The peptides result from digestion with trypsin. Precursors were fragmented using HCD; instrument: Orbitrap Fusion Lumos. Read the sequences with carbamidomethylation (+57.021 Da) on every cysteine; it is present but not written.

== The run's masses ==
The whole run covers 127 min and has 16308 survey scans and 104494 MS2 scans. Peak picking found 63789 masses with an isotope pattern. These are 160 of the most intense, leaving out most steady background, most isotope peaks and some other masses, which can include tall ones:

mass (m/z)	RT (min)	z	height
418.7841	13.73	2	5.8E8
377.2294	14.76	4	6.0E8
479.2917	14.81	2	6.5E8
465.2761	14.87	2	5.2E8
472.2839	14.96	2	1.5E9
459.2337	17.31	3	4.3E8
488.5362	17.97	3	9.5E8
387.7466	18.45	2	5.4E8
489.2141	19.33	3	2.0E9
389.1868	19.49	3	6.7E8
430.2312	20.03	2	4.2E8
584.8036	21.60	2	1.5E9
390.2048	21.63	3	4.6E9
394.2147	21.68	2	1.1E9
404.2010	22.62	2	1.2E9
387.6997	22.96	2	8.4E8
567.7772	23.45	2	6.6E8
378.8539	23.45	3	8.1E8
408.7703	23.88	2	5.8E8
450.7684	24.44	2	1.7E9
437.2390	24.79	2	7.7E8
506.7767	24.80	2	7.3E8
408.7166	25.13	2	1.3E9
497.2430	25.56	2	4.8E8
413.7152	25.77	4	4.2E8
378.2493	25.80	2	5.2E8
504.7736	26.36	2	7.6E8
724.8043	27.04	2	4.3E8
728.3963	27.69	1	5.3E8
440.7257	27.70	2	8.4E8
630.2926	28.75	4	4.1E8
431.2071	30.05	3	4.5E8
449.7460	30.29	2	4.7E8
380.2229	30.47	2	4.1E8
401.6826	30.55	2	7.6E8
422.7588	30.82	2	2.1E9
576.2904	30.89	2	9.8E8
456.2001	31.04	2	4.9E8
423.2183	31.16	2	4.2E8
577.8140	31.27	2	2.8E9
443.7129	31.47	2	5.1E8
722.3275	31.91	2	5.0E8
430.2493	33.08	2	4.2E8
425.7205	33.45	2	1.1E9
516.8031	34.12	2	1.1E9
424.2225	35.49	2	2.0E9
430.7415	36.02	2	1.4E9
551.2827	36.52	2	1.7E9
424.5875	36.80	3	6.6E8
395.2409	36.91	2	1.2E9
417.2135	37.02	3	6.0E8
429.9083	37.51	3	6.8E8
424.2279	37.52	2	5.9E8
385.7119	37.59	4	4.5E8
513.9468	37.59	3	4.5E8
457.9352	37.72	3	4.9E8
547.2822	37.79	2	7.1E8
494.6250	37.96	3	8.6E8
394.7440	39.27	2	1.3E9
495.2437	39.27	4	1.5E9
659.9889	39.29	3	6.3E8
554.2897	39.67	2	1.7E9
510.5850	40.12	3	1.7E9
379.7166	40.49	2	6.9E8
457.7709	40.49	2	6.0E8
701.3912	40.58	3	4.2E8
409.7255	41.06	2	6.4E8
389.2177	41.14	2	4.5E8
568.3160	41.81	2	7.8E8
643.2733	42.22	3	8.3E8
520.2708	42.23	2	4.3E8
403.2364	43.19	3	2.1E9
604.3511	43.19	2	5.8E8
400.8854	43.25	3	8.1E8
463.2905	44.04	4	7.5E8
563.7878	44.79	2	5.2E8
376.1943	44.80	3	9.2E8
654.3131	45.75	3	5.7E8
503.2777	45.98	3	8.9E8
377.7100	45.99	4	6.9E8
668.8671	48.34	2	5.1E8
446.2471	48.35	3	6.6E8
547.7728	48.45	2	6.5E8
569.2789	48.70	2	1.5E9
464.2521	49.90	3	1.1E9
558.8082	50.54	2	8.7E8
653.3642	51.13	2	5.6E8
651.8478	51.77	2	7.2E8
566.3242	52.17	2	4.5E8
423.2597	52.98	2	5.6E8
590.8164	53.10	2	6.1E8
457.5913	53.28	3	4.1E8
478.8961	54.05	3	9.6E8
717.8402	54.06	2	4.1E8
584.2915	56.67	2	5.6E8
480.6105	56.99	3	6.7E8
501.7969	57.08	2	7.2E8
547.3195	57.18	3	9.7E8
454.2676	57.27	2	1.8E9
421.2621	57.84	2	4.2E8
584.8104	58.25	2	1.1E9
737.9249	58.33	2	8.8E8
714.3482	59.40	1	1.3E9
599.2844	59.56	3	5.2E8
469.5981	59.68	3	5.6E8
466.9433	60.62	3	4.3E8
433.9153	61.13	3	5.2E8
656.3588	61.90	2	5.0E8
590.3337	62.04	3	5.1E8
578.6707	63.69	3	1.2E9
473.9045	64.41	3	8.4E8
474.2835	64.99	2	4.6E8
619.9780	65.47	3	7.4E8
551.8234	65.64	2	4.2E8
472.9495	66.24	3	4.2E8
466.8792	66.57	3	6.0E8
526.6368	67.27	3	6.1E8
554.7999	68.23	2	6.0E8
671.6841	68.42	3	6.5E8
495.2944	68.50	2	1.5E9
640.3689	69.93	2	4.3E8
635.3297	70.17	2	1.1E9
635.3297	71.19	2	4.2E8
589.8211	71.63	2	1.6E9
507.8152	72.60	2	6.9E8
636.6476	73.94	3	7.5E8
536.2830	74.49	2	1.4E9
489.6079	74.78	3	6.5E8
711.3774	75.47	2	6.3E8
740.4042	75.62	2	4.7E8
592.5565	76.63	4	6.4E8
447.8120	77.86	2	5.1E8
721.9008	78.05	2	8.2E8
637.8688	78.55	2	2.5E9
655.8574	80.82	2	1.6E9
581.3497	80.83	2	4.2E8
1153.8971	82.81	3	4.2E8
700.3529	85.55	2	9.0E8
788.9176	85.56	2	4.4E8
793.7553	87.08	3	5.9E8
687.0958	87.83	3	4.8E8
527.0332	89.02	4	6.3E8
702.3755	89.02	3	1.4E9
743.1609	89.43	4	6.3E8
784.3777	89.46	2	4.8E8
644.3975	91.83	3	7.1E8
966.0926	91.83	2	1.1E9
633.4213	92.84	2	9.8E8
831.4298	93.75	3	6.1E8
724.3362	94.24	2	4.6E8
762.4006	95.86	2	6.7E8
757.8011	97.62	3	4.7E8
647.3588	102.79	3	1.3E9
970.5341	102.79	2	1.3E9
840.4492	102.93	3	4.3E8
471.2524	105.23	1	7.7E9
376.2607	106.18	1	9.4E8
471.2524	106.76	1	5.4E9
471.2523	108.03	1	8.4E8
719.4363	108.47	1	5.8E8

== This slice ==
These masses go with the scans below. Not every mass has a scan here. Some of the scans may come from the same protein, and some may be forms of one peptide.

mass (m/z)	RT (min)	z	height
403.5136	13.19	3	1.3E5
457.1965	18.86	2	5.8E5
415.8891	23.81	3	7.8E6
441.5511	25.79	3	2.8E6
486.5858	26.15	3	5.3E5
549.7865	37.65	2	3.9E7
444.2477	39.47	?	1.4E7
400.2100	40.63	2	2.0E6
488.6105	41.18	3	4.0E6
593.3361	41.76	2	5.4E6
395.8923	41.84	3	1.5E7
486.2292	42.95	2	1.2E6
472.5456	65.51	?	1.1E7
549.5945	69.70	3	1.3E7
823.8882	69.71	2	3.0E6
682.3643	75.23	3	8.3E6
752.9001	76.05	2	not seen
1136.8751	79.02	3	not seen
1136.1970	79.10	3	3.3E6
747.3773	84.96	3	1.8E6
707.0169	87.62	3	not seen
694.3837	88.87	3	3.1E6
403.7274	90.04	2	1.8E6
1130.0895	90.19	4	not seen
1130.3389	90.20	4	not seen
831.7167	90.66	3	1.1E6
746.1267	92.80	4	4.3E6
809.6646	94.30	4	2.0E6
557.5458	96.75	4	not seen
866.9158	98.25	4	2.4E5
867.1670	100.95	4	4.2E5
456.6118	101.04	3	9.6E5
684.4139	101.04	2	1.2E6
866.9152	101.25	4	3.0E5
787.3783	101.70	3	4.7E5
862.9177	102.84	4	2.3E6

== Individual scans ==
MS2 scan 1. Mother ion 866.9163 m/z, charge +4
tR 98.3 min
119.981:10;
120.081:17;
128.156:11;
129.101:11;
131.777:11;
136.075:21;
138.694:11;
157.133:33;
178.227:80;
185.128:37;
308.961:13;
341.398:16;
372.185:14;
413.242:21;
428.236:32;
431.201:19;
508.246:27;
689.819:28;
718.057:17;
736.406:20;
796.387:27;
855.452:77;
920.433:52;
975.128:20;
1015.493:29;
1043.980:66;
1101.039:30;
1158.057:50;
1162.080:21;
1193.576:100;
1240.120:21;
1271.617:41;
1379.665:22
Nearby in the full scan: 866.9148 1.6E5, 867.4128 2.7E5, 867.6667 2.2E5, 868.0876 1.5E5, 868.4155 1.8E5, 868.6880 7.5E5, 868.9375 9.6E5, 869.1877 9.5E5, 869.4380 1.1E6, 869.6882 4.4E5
Best hit: ALIDMYSEGVADLGEMIM(+15.99)HFPLCPPAEKDAK (prob. 45%) or ALIDMYSEGVADLGEM(+15.99)IMHFPLCPPAEKDAK (prob. 45%)
Fragments explained for the first candidate:
Imm-F	120.081
Imm-Y	136.075
a2	157.133
b2	185.128
b4	413.242
y8²⁺	428.236
LGEM internal	431.201
y9²⁺	508.246
y8	855.452
y9	1015.493
y18²⁺	1043.980
y20²⁺	1158.057
y21²⁺	1193.576
y23²⁺	1271.617
y25²⁺	1379.665

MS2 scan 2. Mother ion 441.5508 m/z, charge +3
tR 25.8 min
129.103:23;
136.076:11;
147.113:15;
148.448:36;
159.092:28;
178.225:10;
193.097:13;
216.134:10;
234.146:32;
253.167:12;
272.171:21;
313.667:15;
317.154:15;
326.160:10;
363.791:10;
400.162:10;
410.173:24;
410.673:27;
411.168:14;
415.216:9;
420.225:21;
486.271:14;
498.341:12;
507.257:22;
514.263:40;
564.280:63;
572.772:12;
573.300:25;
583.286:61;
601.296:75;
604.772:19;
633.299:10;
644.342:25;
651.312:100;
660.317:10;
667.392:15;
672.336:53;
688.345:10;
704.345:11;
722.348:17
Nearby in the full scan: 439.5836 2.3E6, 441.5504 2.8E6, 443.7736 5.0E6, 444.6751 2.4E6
Best hit: IRDESASGSWSK (prob. 99%)
Peaks accounted for:
y1-H2O	129.103
y1	147.113
Imm-W	159.092
y2-H2O	216.134
y2	234.146
b2-NH3	253.167
y6-H2O²⁺	317.154
y6²⁺	326.160
y3	420.225
a4	486.271
y4	507.257
b4	514.263
y5	564.280
a5	573.300
b5-H2O	583.286
b5	601.296
y6-H2O	633.299
a6	644.342
y6	651.312
b6	672.336
y7-H2O	704.345
y7	722.348

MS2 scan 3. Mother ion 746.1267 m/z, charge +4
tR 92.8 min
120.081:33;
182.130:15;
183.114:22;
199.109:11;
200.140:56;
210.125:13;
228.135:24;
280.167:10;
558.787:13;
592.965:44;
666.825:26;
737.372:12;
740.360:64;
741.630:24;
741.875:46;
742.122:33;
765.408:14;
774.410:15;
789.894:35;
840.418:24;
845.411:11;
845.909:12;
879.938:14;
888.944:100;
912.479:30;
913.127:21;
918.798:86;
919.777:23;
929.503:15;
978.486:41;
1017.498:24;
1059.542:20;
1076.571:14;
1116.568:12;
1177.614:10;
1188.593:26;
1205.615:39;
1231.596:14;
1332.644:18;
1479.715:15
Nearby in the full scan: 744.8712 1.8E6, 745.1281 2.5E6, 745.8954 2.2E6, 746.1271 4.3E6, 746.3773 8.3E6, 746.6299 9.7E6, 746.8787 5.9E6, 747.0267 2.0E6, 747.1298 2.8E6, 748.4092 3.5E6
Best hit: QVPRPGFFFEPTVFTDVQDHMFIAR (prob. 99%)
Peaks accounted for:
Imm-F	120.081
PT internal	199.109
a2	200.140
b2-H2O	210.125
b2	228.135
y9²⁺	558.787
y15³⁺	592.965
y11²⁺	666.825
y12²⁺	740.360
precursor-H2O⁴⁺	741.630
precursor-NH3⁴⁺	741.875
precursor-NH3⁴⁺ 13C	742.122
b7-NH3	765.408
y6	774.410
y13²⁺	789.894
y14²⁺	840.418
y15-H2O²⁺	879.938
y15²⁺	888.944
b8-NH3	912.479
y23³⁺	918.798
b8	929.503
y8	1017.498
b9-NH3	1059.542
b9	1076.571
y9	1116.568
a10	1177.614
b10-NH3	1188.593
b10	1205.615
y10	1231.596
y11	1332.644
y12	1479.715

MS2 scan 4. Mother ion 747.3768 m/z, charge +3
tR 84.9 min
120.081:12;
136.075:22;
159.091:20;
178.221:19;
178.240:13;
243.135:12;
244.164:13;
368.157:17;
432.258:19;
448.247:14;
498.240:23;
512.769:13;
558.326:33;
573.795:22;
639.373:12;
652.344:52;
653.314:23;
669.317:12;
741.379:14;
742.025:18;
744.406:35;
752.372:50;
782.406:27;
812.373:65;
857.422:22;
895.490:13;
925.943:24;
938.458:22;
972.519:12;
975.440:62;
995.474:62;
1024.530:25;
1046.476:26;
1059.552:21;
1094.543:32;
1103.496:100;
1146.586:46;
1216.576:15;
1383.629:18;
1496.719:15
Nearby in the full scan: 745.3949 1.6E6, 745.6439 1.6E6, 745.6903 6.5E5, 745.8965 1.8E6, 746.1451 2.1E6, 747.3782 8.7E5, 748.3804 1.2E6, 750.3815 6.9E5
Best hit: EQQPSVLLELGAYCGYSAVR (prob. 99%)
Peaks accounted for:
Imm-Y	136.075
LE internal	243.135
b3-H2O	368.157
y4	432.258
PSVLLE internal	639.373
y6	652.344
b6	669.317
precursor-H2O³⁺	741.379
b7	782.406
y7	812.373
b8	895.490
y8	975.440
b9	1024.530
y9	1046.476
y10	1103.496
y11	1216.576

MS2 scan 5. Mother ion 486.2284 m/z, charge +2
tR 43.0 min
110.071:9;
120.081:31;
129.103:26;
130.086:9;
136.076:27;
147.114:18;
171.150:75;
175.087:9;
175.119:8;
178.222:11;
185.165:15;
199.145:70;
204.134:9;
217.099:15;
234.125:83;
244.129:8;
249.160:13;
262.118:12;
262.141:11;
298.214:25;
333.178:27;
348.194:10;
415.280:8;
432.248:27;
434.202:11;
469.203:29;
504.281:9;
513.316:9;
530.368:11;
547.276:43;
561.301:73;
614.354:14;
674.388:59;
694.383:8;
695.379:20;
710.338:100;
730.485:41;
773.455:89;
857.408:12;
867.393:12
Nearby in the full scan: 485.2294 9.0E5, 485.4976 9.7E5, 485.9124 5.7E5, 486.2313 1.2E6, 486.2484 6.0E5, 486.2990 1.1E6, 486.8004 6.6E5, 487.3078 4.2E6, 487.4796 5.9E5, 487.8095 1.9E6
Best hit: NFYDVADK (prob. 99%)
Peaks accounted for:
Imm-F	120.081
y1-H2O	129.103
y1-NH3	130.086
Imm-Y	136.076
y1	147.114
a2	234.125
y2-H2O	244.129
b2	262.118
y2	262.141
y3	333.178
y4	432.248
y5	547.276
y6	710.338
y7	857.408

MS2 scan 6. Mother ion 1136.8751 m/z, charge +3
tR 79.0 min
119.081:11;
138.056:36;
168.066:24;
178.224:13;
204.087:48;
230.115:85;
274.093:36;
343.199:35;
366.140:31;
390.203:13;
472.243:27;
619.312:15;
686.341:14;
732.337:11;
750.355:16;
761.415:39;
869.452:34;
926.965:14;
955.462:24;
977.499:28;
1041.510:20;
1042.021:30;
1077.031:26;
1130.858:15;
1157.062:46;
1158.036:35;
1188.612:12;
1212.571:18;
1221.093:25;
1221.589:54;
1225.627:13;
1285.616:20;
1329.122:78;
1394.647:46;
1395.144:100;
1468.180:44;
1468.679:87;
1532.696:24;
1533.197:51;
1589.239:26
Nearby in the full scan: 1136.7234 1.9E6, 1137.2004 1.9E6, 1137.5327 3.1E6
Best hit: TQLEFMSEQCAQTDSEPLRLSPGGSTAFYR selected as M+2 (prob. 90%)
Peaks accounted for:
b2	230.115
b3	343.199
LEF internal	390.203
b4	472.243
b5	619.312
b6-H2O	732.337
b6	750.355
y14²⁺	761.415
y16²⁺	869.452
y17²⁺	926.965
y9	955.462
y18²⁺	977.499
y19²⁺	1041.510
y19²⁺ 13C	1042.021
y20²⁺	1077.031
y21²⁺	1157.062
y22-NH3²⁺	1212.571
y22²⁺	1221.093
y22²⁺ 13C	1221.589
y23²⁺	1285.616
y24²⁺	1329.122
y25²⁺	1394.647
y25²⁺ 13C	1395.144
y26²⁺	1468.180
y26²⁺ 13C	1468.679
y27²⁺	1532.696
y27²⁺ 13C	1533.197
y28²⁺	1589.239

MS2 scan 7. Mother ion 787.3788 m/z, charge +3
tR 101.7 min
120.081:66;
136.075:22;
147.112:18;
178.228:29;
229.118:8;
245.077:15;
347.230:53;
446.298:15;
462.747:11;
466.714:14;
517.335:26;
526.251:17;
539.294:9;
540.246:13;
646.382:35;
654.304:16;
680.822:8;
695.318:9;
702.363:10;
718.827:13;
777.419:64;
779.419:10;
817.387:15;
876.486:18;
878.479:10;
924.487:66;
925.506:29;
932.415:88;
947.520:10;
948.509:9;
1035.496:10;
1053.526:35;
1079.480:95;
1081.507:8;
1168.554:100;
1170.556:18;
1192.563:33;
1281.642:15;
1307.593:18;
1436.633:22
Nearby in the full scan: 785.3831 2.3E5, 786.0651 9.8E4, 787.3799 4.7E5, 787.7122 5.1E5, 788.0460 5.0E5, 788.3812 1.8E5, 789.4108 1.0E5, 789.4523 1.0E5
Best hit: VRGPEYDDFLDEFMEAVSLK (prob. 99%)
Peaks accounted for:
Imm-F	120.081
Imm-Y	136.075
y1	147.112
LD internal	229.118
DE internal	245.077
y3	347.230
y4	446.298
y8²⁺	462.747
b8²⁺	466.714
y5	517.335
b5	539.294
b9²⁺	540.246
y6	646.382
b11²⁺	654.304
b6	702.363
b12²⁺	718.827
y7	777.419
b7	817.387
y8	924.487
b8	932.415
y9	1053.526
b9	1079.480
y10	1168.554
b10	1192.563
y11	1281.642
b11	1307.593
b12	1436.633

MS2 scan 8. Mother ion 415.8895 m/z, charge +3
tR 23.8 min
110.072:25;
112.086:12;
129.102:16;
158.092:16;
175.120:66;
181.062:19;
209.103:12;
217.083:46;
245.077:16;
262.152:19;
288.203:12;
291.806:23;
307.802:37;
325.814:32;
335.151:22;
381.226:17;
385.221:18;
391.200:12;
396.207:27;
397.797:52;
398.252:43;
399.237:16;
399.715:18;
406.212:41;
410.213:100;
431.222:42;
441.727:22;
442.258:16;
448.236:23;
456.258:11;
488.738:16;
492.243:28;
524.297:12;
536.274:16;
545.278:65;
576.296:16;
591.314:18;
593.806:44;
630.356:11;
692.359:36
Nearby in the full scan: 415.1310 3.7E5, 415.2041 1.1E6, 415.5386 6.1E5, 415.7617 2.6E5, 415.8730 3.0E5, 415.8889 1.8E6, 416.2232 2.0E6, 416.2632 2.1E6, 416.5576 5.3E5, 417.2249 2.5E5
Best hit: RLDREQLCR (prob. 99%)
Peaks accounted for:
Imm-R-NH3	112.086
y1-NH3	158.092
y1	175.120
y2	335.151
b3	385.221
b6-NH3²⁺	391.200
b6²⁺	399.715
precursor-NH3³⁺	410.213
y6²⁺	431.222
y3	448.236
b7²⁺	456.258
y7²⁺	488.738
b4-NH3	524.297
b8²⁺	536.274
y8²⁺	545.278
y4	576.296

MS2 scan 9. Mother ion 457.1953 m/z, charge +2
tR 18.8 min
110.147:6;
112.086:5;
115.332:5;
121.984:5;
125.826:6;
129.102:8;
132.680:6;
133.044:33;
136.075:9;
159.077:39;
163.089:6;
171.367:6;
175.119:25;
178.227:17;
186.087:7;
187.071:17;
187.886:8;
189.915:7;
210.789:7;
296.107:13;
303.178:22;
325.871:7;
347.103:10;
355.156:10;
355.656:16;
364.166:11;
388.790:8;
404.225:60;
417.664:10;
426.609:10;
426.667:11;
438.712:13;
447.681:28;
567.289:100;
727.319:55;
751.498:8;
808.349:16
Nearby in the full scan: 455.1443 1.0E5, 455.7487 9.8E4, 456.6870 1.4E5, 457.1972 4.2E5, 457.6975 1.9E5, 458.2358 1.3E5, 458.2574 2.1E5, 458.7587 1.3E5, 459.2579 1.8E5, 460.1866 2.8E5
Best hit: DACYTGAR (prob. 98%)
Peaks accounted for:
Imm-R-NH3	112.086
Imm-C(cam)	133.044
Imm-Y	136.075
a2	159.077
y1	175.119
b2	187.071
y3	303.178
b3	347.103
y6-H2O²⁺	355.156
y6²⁺	364.166
y4	404.225
y5	567.289
y6	727.319

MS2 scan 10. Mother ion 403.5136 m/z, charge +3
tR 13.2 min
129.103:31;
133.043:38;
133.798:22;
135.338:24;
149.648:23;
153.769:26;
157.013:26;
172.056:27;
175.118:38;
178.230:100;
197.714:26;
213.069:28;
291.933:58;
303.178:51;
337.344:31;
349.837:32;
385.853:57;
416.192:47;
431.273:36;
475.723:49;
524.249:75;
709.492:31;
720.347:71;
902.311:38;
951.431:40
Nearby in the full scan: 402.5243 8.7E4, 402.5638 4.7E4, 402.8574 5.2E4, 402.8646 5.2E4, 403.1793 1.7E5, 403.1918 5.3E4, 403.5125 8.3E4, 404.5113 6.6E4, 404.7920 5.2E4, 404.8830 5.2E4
Best hit: CPTECEKQR selected as M+1 (prob. 99%)
Peaks accounted for:
a1	133.043
y1	175.118
y2	303.178
y8³⁺	349.837
y6-H2O²⁺	416.192
y3	431.273
y7²⁺	475.723
y8²⁺	524.249
y5	720.347

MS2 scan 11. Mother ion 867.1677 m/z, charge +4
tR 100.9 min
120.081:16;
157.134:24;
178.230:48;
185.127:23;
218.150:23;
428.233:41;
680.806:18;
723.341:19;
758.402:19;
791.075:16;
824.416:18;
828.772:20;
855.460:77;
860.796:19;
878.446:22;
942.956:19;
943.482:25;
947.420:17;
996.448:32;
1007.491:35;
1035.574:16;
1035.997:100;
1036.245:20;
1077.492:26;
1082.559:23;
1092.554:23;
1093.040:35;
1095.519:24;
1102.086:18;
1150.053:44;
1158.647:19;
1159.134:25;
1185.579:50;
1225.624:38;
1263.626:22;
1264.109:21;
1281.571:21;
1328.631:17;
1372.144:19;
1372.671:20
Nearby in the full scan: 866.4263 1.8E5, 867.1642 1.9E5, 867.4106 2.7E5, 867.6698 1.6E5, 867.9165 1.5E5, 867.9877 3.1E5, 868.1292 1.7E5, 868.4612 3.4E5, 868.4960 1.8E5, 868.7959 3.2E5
Best hit: ALIDM(+15.99)YSEGVADLGEMIMHFPLCPPAEKDAK selected as M+1 (prob. 99%)
Peaks accounted for:
Imm-F	120.081
a2	157.134
b2	185.127
y2	218.150
y8²⁺	428.233
b6	723.341
y7	758.402
y8	855.460
y16²⁺	942.956
b9	996.448
y17²⁺	1007.491
y18²⁺	1035.997
b10-H2O	1077.492
y19²⁺	1092.554
b10	1095.519
y20²⁺	1150.053
y21²⁺	1185.579
y11	1225.624
y23²⁺	1263.626
b12	1281.571
y12	1372.671

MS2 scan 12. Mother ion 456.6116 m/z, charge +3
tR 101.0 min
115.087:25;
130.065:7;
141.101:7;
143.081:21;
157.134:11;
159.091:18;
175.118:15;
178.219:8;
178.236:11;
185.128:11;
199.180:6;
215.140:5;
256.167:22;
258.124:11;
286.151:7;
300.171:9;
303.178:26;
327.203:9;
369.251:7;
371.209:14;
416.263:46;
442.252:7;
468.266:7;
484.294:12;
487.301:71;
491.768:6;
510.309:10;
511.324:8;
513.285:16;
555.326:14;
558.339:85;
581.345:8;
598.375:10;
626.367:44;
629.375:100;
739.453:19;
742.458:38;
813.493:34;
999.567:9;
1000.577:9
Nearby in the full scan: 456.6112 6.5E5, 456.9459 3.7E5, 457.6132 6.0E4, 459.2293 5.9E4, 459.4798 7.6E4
Best hit: AALLWALAAALQR (prob. 99%)
Peaks accounted for:
a2	115.087
b2	143.081
AL-CO internal	157.134
Imm-W	159.091
y1	175.118
AL internal	185.128
b3	256.167
WA internal	258.124
y2-NH3	286.151
LW internal	300.171
y2	303.178
ALAA internal	327.203
b4	369.251
LWA internal	371.209
y3	416.263
ALLW internal	484.294
y4	487.301
b5	555.326
y5	558.339
a6	598.375
b6	626.367
y6	629.375
b7	739.453
y7	742.458
y8	813.493
y9	999.567
y9 13C	1000.577

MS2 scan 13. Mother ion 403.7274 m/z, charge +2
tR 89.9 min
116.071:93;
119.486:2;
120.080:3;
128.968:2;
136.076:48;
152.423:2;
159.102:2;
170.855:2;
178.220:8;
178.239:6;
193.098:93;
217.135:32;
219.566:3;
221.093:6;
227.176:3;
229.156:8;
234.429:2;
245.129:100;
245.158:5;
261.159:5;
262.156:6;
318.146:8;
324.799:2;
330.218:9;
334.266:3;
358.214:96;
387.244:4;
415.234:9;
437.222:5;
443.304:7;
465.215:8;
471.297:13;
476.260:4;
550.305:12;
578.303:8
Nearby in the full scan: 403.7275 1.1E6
Best hit: GYPFILP (prob. 95%)
Peaks accounted for:
y1	116.071
Imm-F	120.080
Imm-Y	136.076
a2	193.098
PF-CO internal	217.135
b2	221.093
IL internal	227.176
y2	229.156
PF internal	245.129
FI internal	261.159
b3	318.146
PFI internal	358.214
a4	437.222
b4	465.215
y4-H2O	471.297
a5	550.305
b5	578.303

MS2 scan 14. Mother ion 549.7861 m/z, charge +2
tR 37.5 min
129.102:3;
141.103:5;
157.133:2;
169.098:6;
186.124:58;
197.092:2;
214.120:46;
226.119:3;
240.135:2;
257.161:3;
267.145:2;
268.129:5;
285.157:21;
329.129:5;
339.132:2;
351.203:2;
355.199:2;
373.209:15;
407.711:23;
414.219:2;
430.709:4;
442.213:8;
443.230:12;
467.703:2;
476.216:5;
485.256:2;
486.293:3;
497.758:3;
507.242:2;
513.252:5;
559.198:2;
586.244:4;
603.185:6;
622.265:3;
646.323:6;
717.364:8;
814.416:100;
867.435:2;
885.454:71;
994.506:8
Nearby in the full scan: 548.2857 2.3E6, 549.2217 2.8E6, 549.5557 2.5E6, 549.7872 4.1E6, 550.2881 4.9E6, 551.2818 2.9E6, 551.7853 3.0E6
Best hit: NVAPACLPEK (prob. 99%)
Peaks accounted for:
y1-H2O	129.102
AP-CO internal	141.103
AP internal	169.098
a2	186.124
b2-NH3	197.092
b2	214.120
APA internal	240.135
a3	257.161
b3-H2O	267.145
b3-NH3	268.129
b3	285.157
PAC internal	329.129
y3-H2O	355.199
y3	373.209
y7²⁺	407.711
PACL internal	442.213
y8²⁺	443.230
y4	486.293
y5	646.323
y6	717.364
y7	814.416
y8-H2O	867.435
y8	885.454

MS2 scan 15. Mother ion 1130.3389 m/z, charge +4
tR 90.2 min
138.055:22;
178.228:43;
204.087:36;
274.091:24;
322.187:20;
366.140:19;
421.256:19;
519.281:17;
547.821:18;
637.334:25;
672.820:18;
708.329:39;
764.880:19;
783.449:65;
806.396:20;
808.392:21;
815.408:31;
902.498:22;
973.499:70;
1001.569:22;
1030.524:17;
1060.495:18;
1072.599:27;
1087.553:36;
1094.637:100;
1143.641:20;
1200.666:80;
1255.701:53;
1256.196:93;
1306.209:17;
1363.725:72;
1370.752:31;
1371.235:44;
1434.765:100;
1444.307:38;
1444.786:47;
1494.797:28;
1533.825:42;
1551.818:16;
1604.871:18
Best hit: LAHVSEPSTCVYALTFETPLVCHPHSLLVYPTLPAALQQR selected as M+2 (prob. 90%)
Peaks accounted for:
b3	322.187
b4	421.256
y10²⁺	547.821
b6	637.334
b12²⁺	672.820
b13²⁺	708.329
b14²⁺	764.880
y7	783.449
b15-H2O²⁺	806.396
b15²⁺	815.408
y10	1094.637
y22²⁺	1255.701
y22²⁺ 13C	1256.196
y23²⁺	1306.209
y24²⁺	1370.752
y26²⁺	1494.797

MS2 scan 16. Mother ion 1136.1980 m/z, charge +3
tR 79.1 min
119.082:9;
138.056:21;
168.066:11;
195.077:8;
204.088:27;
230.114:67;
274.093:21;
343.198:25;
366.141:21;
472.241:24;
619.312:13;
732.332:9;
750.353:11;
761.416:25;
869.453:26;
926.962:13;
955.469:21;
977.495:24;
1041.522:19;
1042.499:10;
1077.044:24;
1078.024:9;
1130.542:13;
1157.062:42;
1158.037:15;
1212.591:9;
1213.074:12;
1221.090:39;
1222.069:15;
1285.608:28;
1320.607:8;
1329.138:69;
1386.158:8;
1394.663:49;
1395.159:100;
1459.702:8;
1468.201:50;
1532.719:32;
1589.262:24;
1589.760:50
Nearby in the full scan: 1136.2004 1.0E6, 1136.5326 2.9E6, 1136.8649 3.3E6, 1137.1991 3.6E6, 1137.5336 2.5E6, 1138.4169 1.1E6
Best hit: TQLEFMSEQCAQTDSEPLRLSPGGSTAFYR (prob. 99%)
Peaks accounted for:
b2	230.114
b3	343.198
b4	472.241
b5	619.312
b6-H2O	732.332
b6	750.353
y14²⁺	761.416
y16²⁺	869.453
y17²⁺	926.962
y9	955.469
y18²⁺	977.495
y19²⁺	1041.522
y10	1042.499
y20²⁺	1077.044
precursor-NH3³⁺	1130.542
y21²⁺	1157.062
y22-NH3²⁺	1212.591
y22²⁺	1221.090
y23²⁺	1285.608
y24-NH3²⁺	1320.607
y24²⁺	1329.138
y25²⁺	1394.663
y25²⁺ 13C	1395.159
y26²⁺	1468.201
y27²⁺	1532.719
y28²⁺	1589.262
y28²⁺ 13C	1589.760

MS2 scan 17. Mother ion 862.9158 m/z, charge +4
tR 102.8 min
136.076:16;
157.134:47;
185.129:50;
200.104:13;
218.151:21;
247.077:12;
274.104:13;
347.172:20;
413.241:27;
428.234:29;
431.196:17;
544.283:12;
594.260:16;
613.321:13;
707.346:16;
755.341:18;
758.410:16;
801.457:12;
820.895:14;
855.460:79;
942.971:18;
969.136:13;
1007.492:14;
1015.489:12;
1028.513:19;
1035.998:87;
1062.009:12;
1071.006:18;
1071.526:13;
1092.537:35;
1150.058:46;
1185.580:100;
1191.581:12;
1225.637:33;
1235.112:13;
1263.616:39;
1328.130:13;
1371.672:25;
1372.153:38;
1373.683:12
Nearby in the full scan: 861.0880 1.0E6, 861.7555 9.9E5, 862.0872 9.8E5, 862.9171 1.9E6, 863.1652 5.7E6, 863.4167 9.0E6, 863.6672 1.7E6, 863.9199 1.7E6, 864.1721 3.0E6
Best hit: ALIDMYSEGVADLGEMIMHFPLCPPAEKDAK (prob. 99%)
Peaks accounted for:
Imm-Y	136.076
a2	157.134
b2	185.129
y2	218.151
DM internal	247.077
SEG internal	274.104
b4	413.241
y8²⁺	428.234
LGEM internal	431.196
b5	544.283
y11²⁺	613.321
b6	707.346
y7	758.410
y14²⁺	820.895
y8	855.460
y16²⁺	942.971
y26³⁺	969.136
y17²⁺	1007.492
y9	1015.489
y18²⁺	1035.998
y19²⁺	1092.537
y20²⁺	1150.058
y21²⁺	1185.580
y11	1225.637
y22²⁺	1235.112
y23²⁺	1263.616
y24²⁺	1328.130
y25²⁺	1371.672

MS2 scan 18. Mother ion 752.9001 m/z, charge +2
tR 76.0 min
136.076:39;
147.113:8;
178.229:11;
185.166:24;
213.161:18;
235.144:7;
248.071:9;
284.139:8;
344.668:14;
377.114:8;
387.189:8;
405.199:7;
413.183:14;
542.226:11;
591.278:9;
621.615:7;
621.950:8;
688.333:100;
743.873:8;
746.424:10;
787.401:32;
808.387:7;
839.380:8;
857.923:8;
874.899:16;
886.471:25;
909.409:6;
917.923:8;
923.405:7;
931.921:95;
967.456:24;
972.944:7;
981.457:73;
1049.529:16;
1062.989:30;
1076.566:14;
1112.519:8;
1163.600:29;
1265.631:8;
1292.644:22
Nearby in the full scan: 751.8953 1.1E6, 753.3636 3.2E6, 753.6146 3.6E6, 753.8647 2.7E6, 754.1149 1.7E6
Best hit: VLESGCLQNMLLK (prob. 90%)
Peaks accounted for:
y1	147.113
a2	185.166
b2	213.161
y6	746.424
y9	1076.566
y10	1163.600
y11	1292.644
Likely co-fragmented peptide: SCEINIHGQILHCDANVYVVPWEEK, 4+, precursor 753.36. Ions: b2 248.071, b3 377.114, y3 405.199, y4 591.278, y5 688.333, y6 787.401, y7 886.471, y8 1049.529, b11 1265.631

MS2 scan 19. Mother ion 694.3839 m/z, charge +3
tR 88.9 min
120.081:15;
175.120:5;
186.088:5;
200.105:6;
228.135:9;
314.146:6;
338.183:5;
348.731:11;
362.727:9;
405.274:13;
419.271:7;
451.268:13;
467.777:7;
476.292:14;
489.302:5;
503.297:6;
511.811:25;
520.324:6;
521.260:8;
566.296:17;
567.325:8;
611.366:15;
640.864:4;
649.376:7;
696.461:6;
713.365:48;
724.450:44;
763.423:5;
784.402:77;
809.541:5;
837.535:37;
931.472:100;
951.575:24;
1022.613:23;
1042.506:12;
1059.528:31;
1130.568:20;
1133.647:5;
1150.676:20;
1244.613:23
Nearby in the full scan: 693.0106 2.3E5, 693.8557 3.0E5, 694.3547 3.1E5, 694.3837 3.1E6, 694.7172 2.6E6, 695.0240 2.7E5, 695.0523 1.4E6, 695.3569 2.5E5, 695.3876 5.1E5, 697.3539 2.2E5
Best hit: VQRLNLLNAQFAFDLYR (prob. 99%)
Peaks accounted for:
Imm-F	120.081
y1	175.120
NA internal	186.088
AQ internal	200.105
b2	228.135
NAQ internal	314.146
y2	338.183
b6²⁺	362.727
b7²⁺	419.271
y3	451.268
b8-NH3²⁺	467.777
b8²⁺	476.292
b9-NH3²⁺	503.297
b9²⁺	511.811
y8-H2O²⁺	521.260
y4	566.296
b10-NH3²⁺	567.325
b5	611.366
b11-NH3²⁺	640.864
b11²⁺	649.376
y5	713.365
b6	724.450
y6	784.402
a7	809.541
b7	837.535
y7	931.472
b8	951.575
b9	1022.613
y8-NH3	1042.506
y8	1059.528
y9	1130.568
b10-NH3	1133.647
b10	1150.676
y10	1244.613

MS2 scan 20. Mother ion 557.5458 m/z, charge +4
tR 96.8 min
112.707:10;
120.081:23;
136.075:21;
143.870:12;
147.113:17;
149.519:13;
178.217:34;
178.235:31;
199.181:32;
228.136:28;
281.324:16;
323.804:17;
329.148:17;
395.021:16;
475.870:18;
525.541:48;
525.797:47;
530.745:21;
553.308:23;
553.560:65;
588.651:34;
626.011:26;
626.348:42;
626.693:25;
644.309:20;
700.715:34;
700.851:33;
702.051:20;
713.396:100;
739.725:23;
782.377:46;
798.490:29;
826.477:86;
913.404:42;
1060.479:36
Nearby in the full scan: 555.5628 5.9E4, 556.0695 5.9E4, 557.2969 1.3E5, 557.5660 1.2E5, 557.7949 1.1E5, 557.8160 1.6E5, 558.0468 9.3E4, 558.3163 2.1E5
Best hit: LRASEVGLLLNFMGFHMYK selected as M+1 (prob. 90%)
Peaks accounted for:
Imm-F	120.081
Imm-Y	136.075
y1	147.113
LN internal	228.136
y8²⁺	530.745
y10²⁺	644.309
y11²⁺	700.851
b7	713.396
y6	782.377
a8	798.490
b8	826.477
y7	913.404
y8	1060.479

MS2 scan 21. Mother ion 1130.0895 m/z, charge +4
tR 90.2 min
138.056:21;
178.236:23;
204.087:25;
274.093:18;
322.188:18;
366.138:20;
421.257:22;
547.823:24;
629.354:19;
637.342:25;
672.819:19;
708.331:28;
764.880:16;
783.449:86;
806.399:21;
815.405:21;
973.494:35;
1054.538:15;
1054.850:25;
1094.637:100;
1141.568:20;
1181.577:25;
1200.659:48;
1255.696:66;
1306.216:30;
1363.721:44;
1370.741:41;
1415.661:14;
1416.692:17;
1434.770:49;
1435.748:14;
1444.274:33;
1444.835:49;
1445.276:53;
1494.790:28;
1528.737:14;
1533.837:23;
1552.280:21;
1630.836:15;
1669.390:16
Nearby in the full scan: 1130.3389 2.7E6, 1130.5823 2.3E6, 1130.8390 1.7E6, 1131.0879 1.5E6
Best hit: LAHVSEPSTCVYALTFETPLVCHPHSLLVYPTLPAALQQR selected as M+1 (prob. 90%)
Peaks accounted for:
b3	322.188
b4	421.257
y10²⁺	547.823
y11²⁺	629.354
b12²⁺	672.819
b13²⁺	708.331
b14²⁺	764.880
y7	783.449
b15-H2O²⁺	806.399
b15²⁺	815.405
y10	1094.637
b30³⁺	1141.568
b11	1181.577
y22²⁺	1255.696
y23²⁺	1306.216
y24²⁺	1370.741
b13	1415.661
y25-NH3²⁺	1435.748
y25²⁺	1444.274
y26²⁺	1494.790
b14	1528.737

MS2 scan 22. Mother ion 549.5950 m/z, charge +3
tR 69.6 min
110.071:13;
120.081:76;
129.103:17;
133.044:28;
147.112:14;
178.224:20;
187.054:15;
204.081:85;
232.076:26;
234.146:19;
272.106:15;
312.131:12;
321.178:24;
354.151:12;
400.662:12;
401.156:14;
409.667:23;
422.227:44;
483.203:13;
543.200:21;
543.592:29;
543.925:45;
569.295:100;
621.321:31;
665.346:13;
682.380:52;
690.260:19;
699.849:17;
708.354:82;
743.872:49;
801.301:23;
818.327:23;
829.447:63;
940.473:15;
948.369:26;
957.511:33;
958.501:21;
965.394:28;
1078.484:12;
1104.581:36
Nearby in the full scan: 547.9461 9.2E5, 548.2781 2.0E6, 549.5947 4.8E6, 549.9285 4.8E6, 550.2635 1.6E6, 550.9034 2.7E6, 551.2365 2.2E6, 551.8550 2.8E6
Best hit: CASSHFQFLFTSSK (prob. 99%)
Peaks accounted for:
Imm-H	110.071
Imm-F	120.081
y1-H2O	129.103
a1	133.044
y1	147.112
a2	204.081
b2	232.076
y2	234.146
b5²⁺	272.106
SSH internal	312.131
y3	321.178
b7-H2O²⁺	400.662
b7-NH3²⁺	401.156
b7²⁺	409.667
y4	422.227
b8²⁺	483.203
b5	543.200
precursor-H2O³⁺	543.592
precursor-NH3³⁺	543.925
y5	569.295
y10²⁺	621.321
y6-NH3	665.346
y6	682.380
y12-NH3²⁺	699.849
y12²⁺	708.354
y13²⁺	743.872
b7-NH3	801.301
b7	818.327
y7	829.447
y8-NH3	940.473
b8-NH3	948.369
y8	957.511
b8	965.394
b9	1078.484
y9	1104.581

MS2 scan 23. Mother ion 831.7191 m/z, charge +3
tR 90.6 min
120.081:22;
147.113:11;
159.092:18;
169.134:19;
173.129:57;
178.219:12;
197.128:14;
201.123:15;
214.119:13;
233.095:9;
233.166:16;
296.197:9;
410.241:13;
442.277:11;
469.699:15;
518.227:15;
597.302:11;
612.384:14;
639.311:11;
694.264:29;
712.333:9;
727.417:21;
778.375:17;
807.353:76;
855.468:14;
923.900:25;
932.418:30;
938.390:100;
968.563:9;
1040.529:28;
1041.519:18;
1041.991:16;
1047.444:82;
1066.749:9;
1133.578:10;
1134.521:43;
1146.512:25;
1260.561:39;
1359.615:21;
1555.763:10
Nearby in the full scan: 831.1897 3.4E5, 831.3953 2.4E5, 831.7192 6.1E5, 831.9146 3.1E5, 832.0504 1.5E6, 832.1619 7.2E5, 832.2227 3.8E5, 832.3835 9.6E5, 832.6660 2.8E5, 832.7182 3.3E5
Best hit: HMDFYIMPVVNVDGYDYTWK (prob. 99%)
Peaks accounted for:
Imm-F	120.081
y1	147.113
Imm-W	159.092
PV-CO internal	169.134
PV internal	197.128
VN internal	214.119
PVV internal	296.197
PVVN internal	410.241
b7²⁺	469.699
b8²⁺	518.227
y4	597.302
b5	694.264
y5	712.333
y13²⁺	778.375
b6	807.353
y7	932.418
b7	938.390
y8	1047.444
b9	1134.521
y9	1146.512
y10	1260.561
y11	1359.615
y13	1555.763

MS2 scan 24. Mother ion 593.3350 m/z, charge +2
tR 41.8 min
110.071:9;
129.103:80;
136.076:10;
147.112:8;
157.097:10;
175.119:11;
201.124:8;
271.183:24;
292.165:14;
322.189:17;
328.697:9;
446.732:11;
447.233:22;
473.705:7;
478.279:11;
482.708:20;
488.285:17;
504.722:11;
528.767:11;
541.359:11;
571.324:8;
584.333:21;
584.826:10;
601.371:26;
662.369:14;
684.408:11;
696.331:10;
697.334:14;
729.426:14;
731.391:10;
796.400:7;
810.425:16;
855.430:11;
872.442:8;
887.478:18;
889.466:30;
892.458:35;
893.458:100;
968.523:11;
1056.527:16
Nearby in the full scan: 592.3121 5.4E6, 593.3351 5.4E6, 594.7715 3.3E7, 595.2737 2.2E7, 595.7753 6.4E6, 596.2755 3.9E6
Best hit: VTLSEDRLPR (prob. 90%)
Peaks accounted for:
y1	175.119
b2	201.124
y5²⁺	328.697
y4	541.359
precursor-H2O²⁺	584.333
precursor-NH3²⁺	584.826
y7-NH3	855.430
y8-NH3	968.523
Likely co-fragmented peptide: GVLAHPSPQCQINQVK, 3+, precursor 592.65. Ions: y1 147.112, b2 157.097, b5 478.279, y4 488.285, y5 601.371, y6 729.426, b9 887.478

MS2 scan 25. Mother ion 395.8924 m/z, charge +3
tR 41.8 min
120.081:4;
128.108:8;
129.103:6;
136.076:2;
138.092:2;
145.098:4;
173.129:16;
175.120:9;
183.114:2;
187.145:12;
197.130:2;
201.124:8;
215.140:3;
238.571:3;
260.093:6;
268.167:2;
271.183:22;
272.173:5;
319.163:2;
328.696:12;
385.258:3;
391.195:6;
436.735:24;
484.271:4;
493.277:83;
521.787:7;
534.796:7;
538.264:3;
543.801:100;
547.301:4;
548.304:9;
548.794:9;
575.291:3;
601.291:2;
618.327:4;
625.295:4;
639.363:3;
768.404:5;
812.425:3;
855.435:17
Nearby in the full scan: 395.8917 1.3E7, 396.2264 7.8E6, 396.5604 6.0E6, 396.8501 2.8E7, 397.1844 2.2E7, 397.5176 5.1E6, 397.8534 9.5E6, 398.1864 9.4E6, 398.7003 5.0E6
Same neutral mass as scan 24, in a different charge state and at about the same time. Recurring here: scan 24's b2, y1 and y5²⁺.
Best hit: VTLSEDRLPR (prob. 99%)
Peaks accounted for:
a2	173.129
y1	175.120
b2-H2O	183.114
TL-CO internal	187.145
TL-H2O internal	197.130
b2	201.124
TL internal	215.140
y4²⁺	271.183
y2	272.173
y5²⁺	328.696
y3	385.258
y7²⁺	436.735
y8-H2O²⁺	484.271
y8²⁺	493.277
y9-H2O²⁺	534.796
y9²⁺	543.801
y5-NH3	639.363
y6-NH3	768.404
y7-NH3	855.435

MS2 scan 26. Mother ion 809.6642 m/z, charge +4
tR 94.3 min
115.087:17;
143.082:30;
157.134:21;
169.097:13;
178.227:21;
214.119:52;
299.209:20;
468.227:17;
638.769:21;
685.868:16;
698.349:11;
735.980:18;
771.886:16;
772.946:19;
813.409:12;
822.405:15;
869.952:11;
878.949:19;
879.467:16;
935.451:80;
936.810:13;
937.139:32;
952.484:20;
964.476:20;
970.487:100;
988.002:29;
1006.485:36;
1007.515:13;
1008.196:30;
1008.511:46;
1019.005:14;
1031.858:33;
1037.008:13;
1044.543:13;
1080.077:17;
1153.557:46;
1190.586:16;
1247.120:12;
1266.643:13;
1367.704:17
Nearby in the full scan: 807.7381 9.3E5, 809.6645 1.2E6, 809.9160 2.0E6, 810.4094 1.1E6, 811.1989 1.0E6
Best hit: AAAITSDILETLGRDGHFTLFAPTNEAFEK (prob. 90%)
Peaks accounted for:
a2	115.087
b2	143.082
AP internal	169.097
b3	214.119
y8²⁺	468.227
y8	935.451
y25³⁺	936.810
y25³⁺ 13C	937.139
y26³⁺	970.487
y9	1006.485
y18²⁺	1019.005
y28³⁺	1031.858
y10	1153.557
y21²⁺	1190.586
y22²⁺	1247.120
y11	1266.643
y12	1367.704

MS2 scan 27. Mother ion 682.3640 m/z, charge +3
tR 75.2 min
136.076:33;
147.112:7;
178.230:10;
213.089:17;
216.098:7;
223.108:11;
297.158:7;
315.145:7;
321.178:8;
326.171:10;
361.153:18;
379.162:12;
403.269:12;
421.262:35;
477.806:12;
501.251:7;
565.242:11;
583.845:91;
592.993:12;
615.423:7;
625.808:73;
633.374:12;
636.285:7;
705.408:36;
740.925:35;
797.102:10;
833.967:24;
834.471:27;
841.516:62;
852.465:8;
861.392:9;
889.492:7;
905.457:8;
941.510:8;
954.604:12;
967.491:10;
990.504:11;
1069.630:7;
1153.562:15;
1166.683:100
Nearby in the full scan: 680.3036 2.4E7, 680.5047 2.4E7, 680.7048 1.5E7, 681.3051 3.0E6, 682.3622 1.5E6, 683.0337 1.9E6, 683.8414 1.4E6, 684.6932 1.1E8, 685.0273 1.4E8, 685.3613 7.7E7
Best hit: YSQWAGSVPDLPEVIKQK (prob. 99%)
Peaks accounted for:
Imm-Y	136.076
y1	147.112
PD internal	213.089
SQ internal	216.098
a2	223.108
QW internal	315.145
PDL internal	326.171
b3-H2O	361.153
b3	379.162
y3	403.269
y7²⁺	421.262
y8²⁺	477.806
b4	565.242
y10²⁺	583.845
y5	615.423
y11²⁺	633.374
b5	636.285
y13²⁺	705.408
y14²⁺	740.925
y15²⁺	833.967
y15²⁺ 13C	834.471
y7	841.516
b8-H2O	861.392
y16-NH3²⁺	889.492
y17²⁺	941.510
y8	954.604
y9	1069.630
y10	1166.683

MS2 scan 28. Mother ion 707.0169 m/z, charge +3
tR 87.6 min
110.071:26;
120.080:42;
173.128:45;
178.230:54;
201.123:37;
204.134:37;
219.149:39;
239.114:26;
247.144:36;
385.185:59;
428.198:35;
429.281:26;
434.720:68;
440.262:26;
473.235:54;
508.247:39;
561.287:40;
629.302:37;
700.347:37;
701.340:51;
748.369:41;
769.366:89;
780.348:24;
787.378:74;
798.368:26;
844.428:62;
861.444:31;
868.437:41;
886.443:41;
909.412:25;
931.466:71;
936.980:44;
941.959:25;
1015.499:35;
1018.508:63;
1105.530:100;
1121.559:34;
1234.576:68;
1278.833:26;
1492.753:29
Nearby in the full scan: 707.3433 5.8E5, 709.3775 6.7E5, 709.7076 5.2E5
Best hit: SIPACVPWSPYLFQPNDK (prob. 90%)
Peaks accounted for:
Imm-F	120.080
a2	173.128
b2	201.123
PACV internal	428.198
y4	473.235
y9²⁺	561.287
precursor-NH3³⁺	701.340
y6	748.369
y13-NH3²⁺	787.378
y7-NH3	844.428
y7	861.444
y9	1121.559
Likely co-fragmented peptide: HTFSGVASVESSSGEAFHVGK, 3+, precursor 707.34. Ions: y2 204.134, b2 239.114, y4 440.262, b6 629.302, b9 886.443, y9 931.466, y11 1105.530, y12 1234.576

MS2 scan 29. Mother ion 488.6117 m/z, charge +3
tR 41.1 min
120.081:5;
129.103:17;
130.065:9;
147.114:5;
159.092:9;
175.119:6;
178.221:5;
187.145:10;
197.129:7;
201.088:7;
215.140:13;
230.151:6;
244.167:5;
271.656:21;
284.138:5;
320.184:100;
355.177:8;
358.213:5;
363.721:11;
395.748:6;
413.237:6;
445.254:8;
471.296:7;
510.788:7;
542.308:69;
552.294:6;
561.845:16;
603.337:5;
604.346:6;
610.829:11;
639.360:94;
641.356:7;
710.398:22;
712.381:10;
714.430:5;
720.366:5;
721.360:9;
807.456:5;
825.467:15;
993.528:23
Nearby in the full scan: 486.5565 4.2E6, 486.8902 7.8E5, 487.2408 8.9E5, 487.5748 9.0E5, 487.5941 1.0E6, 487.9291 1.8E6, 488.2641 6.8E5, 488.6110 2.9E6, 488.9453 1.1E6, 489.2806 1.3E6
Best hit: ITKQPWAPPQAAR (prob. 99%)
Peaks accounted for:
Imm-W	159.092
y1	175.119
a2	187.145
b2-H2O	197.129
b2	215.140
TK internal	230.151
y5²⁺	271.656
PW internal	284.138
y6²⁺	320.184
PWA internal	355.177
TKQ internal	358.213
b7²⁺	413.237
y4	445.254
b4	471.296
y5	542.308
y6	639.360
y7	710.398
b7-H2O	807.456
b7	825.467
y9	993.528

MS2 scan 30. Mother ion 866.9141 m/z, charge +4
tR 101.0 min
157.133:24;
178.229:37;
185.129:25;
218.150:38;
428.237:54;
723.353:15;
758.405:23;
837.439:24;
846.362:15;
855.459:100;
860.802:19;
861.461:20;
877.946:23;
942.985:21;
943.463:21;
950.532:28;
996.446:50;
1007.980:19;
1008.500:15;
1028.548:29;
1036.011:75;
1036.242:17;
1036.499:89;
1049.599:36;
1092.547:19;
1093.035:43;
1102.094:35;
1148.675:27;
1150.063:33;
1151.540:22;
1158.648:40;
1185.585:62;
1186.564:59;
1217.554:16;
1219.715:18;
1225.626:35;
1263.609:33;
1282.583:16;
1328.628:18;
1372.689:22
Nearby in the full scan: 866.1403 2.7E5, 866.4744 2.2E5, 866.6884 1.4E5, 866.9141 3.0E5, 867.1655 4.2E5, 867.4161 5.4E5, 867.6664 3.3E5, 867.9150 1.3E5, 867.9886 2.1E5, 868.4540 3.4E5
Relative to scan 17, the neutral mass is about 15.99 Da heavier. Recurring here: scan 17's y8, y8²⁺, y11, y18²⁺, y19²⁺, y20²⁺, y21²⁺ and y23²⁺.
Best hit: ALIDM(+15.99)YSEGVADLGEMIMHFPLCPPAEKDAK (prob. 90%)
Peaks accounted for:
a2	157.133
b2	185.129
y2	218.150
y8²⁺	428.237
y7	758.405
y8-H2O	837.439
y8	855.459
b9	996.446
y18²⁺	1036.011
y19²⁺	1092.547
y20²⁺	1150.063
y21²⁺	1185.585
y11	1225.626
y23²⁺	1263.609
y12	1372.689

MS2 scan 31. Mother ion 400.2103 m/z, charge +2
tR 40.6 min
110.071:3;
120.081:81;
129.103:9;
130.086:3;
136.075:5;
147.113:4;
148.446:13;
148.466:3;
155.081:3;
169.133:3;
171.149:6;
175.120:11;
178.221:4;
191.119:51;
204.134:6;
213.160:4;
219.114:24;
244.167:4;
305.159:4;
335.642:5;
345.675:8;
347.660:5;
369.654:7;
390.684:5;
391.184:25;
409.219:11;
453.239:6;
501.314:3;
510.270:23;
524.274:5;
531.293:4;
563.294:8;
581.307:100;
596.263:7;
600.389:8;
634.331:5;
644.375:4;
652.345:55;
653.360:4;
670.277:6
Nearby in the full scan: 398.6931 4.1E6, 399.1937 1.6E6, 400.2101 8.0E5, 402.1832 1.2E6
Best hit: FAATSFR (prob. 95%)
Peaks accounted for:
Imm-F	120.081
y1	175.120
a2	191.119
b2	219.114
y2-NH3	305.159
y3	409.219
y4	510.270
y5-H2O	563.294
y5	581.307
y6-H2O	634.331
y6	652.345

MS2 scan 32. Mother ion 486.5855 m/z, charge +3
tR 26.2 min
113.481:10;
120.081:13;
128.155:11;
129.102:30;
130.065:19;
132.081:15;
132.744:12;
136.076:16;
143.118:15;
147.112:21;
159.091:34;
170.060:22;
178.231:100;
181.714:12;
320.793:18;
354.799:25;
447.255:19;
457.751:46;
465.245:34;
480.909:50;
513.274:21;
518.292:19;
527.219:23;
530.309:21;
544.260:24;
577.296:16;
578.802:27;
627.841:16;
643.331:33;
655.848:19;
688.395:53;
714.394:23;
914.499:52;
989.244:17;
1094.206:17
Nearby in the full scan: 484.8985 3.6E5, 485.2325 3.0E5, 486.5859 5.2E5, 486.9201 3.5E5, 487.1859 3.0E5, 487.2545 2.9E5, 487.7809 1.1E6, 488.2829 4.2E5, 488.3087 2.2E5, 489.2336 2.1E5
Best hit: WTQQPEAVNKEK (prob. 80%)
Peaks accounted for:
y1-H2O	129.102
y1	147.112
Imm-W	159.091
y8²⁺	457.751
precursor-NH3³⁺	480.909
y9-NH3²⁺	513.274
y4	518.292
b4-NH3	527.219
b4	544.260
y10-NH3²⁺	577.296
y6	688.395
y8	914.499

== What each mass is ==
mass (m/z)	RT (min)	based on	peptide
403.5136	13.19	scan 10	CPTECEKQR selected as M+1
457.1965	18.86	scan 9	DACYTGAR
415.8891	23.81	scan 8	RLDREQLCR
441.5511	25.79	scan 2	IRDESASGSWSK
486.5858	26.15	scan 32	WTQQPEAVNKEK (uncertain)
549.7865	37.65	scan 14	NVAPACLPEK
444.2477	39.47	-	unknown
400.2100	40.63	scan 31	FAATSFR
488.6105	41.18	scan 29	ITKQPWAPPQAAR
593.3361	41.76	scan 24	VTLSEDRLPR
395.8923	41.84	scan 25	VTLSEDRLPR
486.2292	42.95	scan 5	NFYDVADK
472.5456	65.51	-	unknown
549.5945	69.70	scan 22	CASSHFQFLFTSSK
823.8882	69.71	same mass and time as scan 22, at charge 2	CASSHFQFLFTSSK
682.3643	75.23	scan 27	YSQWAGSVPDLPEVIKQK
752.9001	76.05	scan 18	VLESGCLQNMLLK
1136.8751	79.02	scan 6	TQLEFMSEQCAQTDSEPLRLSPGGSTAFYR selected as M+2
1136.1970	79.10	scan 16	TQLEFMSEQCAQTDSEPLRLSPGGSTAFYR
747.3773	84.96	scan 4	EQQPSVLLELGAYCGYSAVR
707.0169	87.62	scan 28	SIPACVPWSPYLFQPNDK
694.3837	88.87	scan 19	VQRLNLLNAQFAFDLYR
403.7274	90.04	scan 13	GYPFILP
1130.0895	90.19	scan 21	LAHVSEPSTCVYALTFETPLVCHPHSLLVYPTLPAALQQR selected as M+1
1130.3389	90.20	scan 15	LAHVSEPSTCVYALTFETPLVCHPHSLLVYPTLPAALQQR selected as M+2
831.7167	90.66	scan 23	HMDFYIMPVVNVDGYDYTWK
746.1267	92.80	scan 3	QVPRPGFFFEPTVFTDVQDHMFIAR
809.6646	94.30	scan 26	AAAITSDILETLGRDGHFTLFAPTNEAFEK
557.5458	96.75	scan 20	LRASEVGLLLNFMGFHMYK selected as M+1
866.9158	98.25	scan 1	ALIDMYSEGVADLGEMIM(+15.99)HFPLCPPAEKDAK (site uncertain)
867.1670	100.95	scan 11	ALIDM(+15.99)YSEGVADLGEMIMHFPLCPPAEKDAK selected as M+1
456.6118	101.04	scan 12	AALLWALAAALQR
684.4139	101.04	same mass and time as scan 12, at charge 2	AALLWALAAALQR
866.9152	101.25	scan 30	ALIDM(+15.99)YSEGVADLGEMIMHFPLCPPAEKDAK
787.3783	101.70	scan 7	VRGPEYDDFLDEFMEAVSLK
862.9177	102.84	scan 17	ALIDMYSEGVADLGEMIMHFPLCPPAEKDAK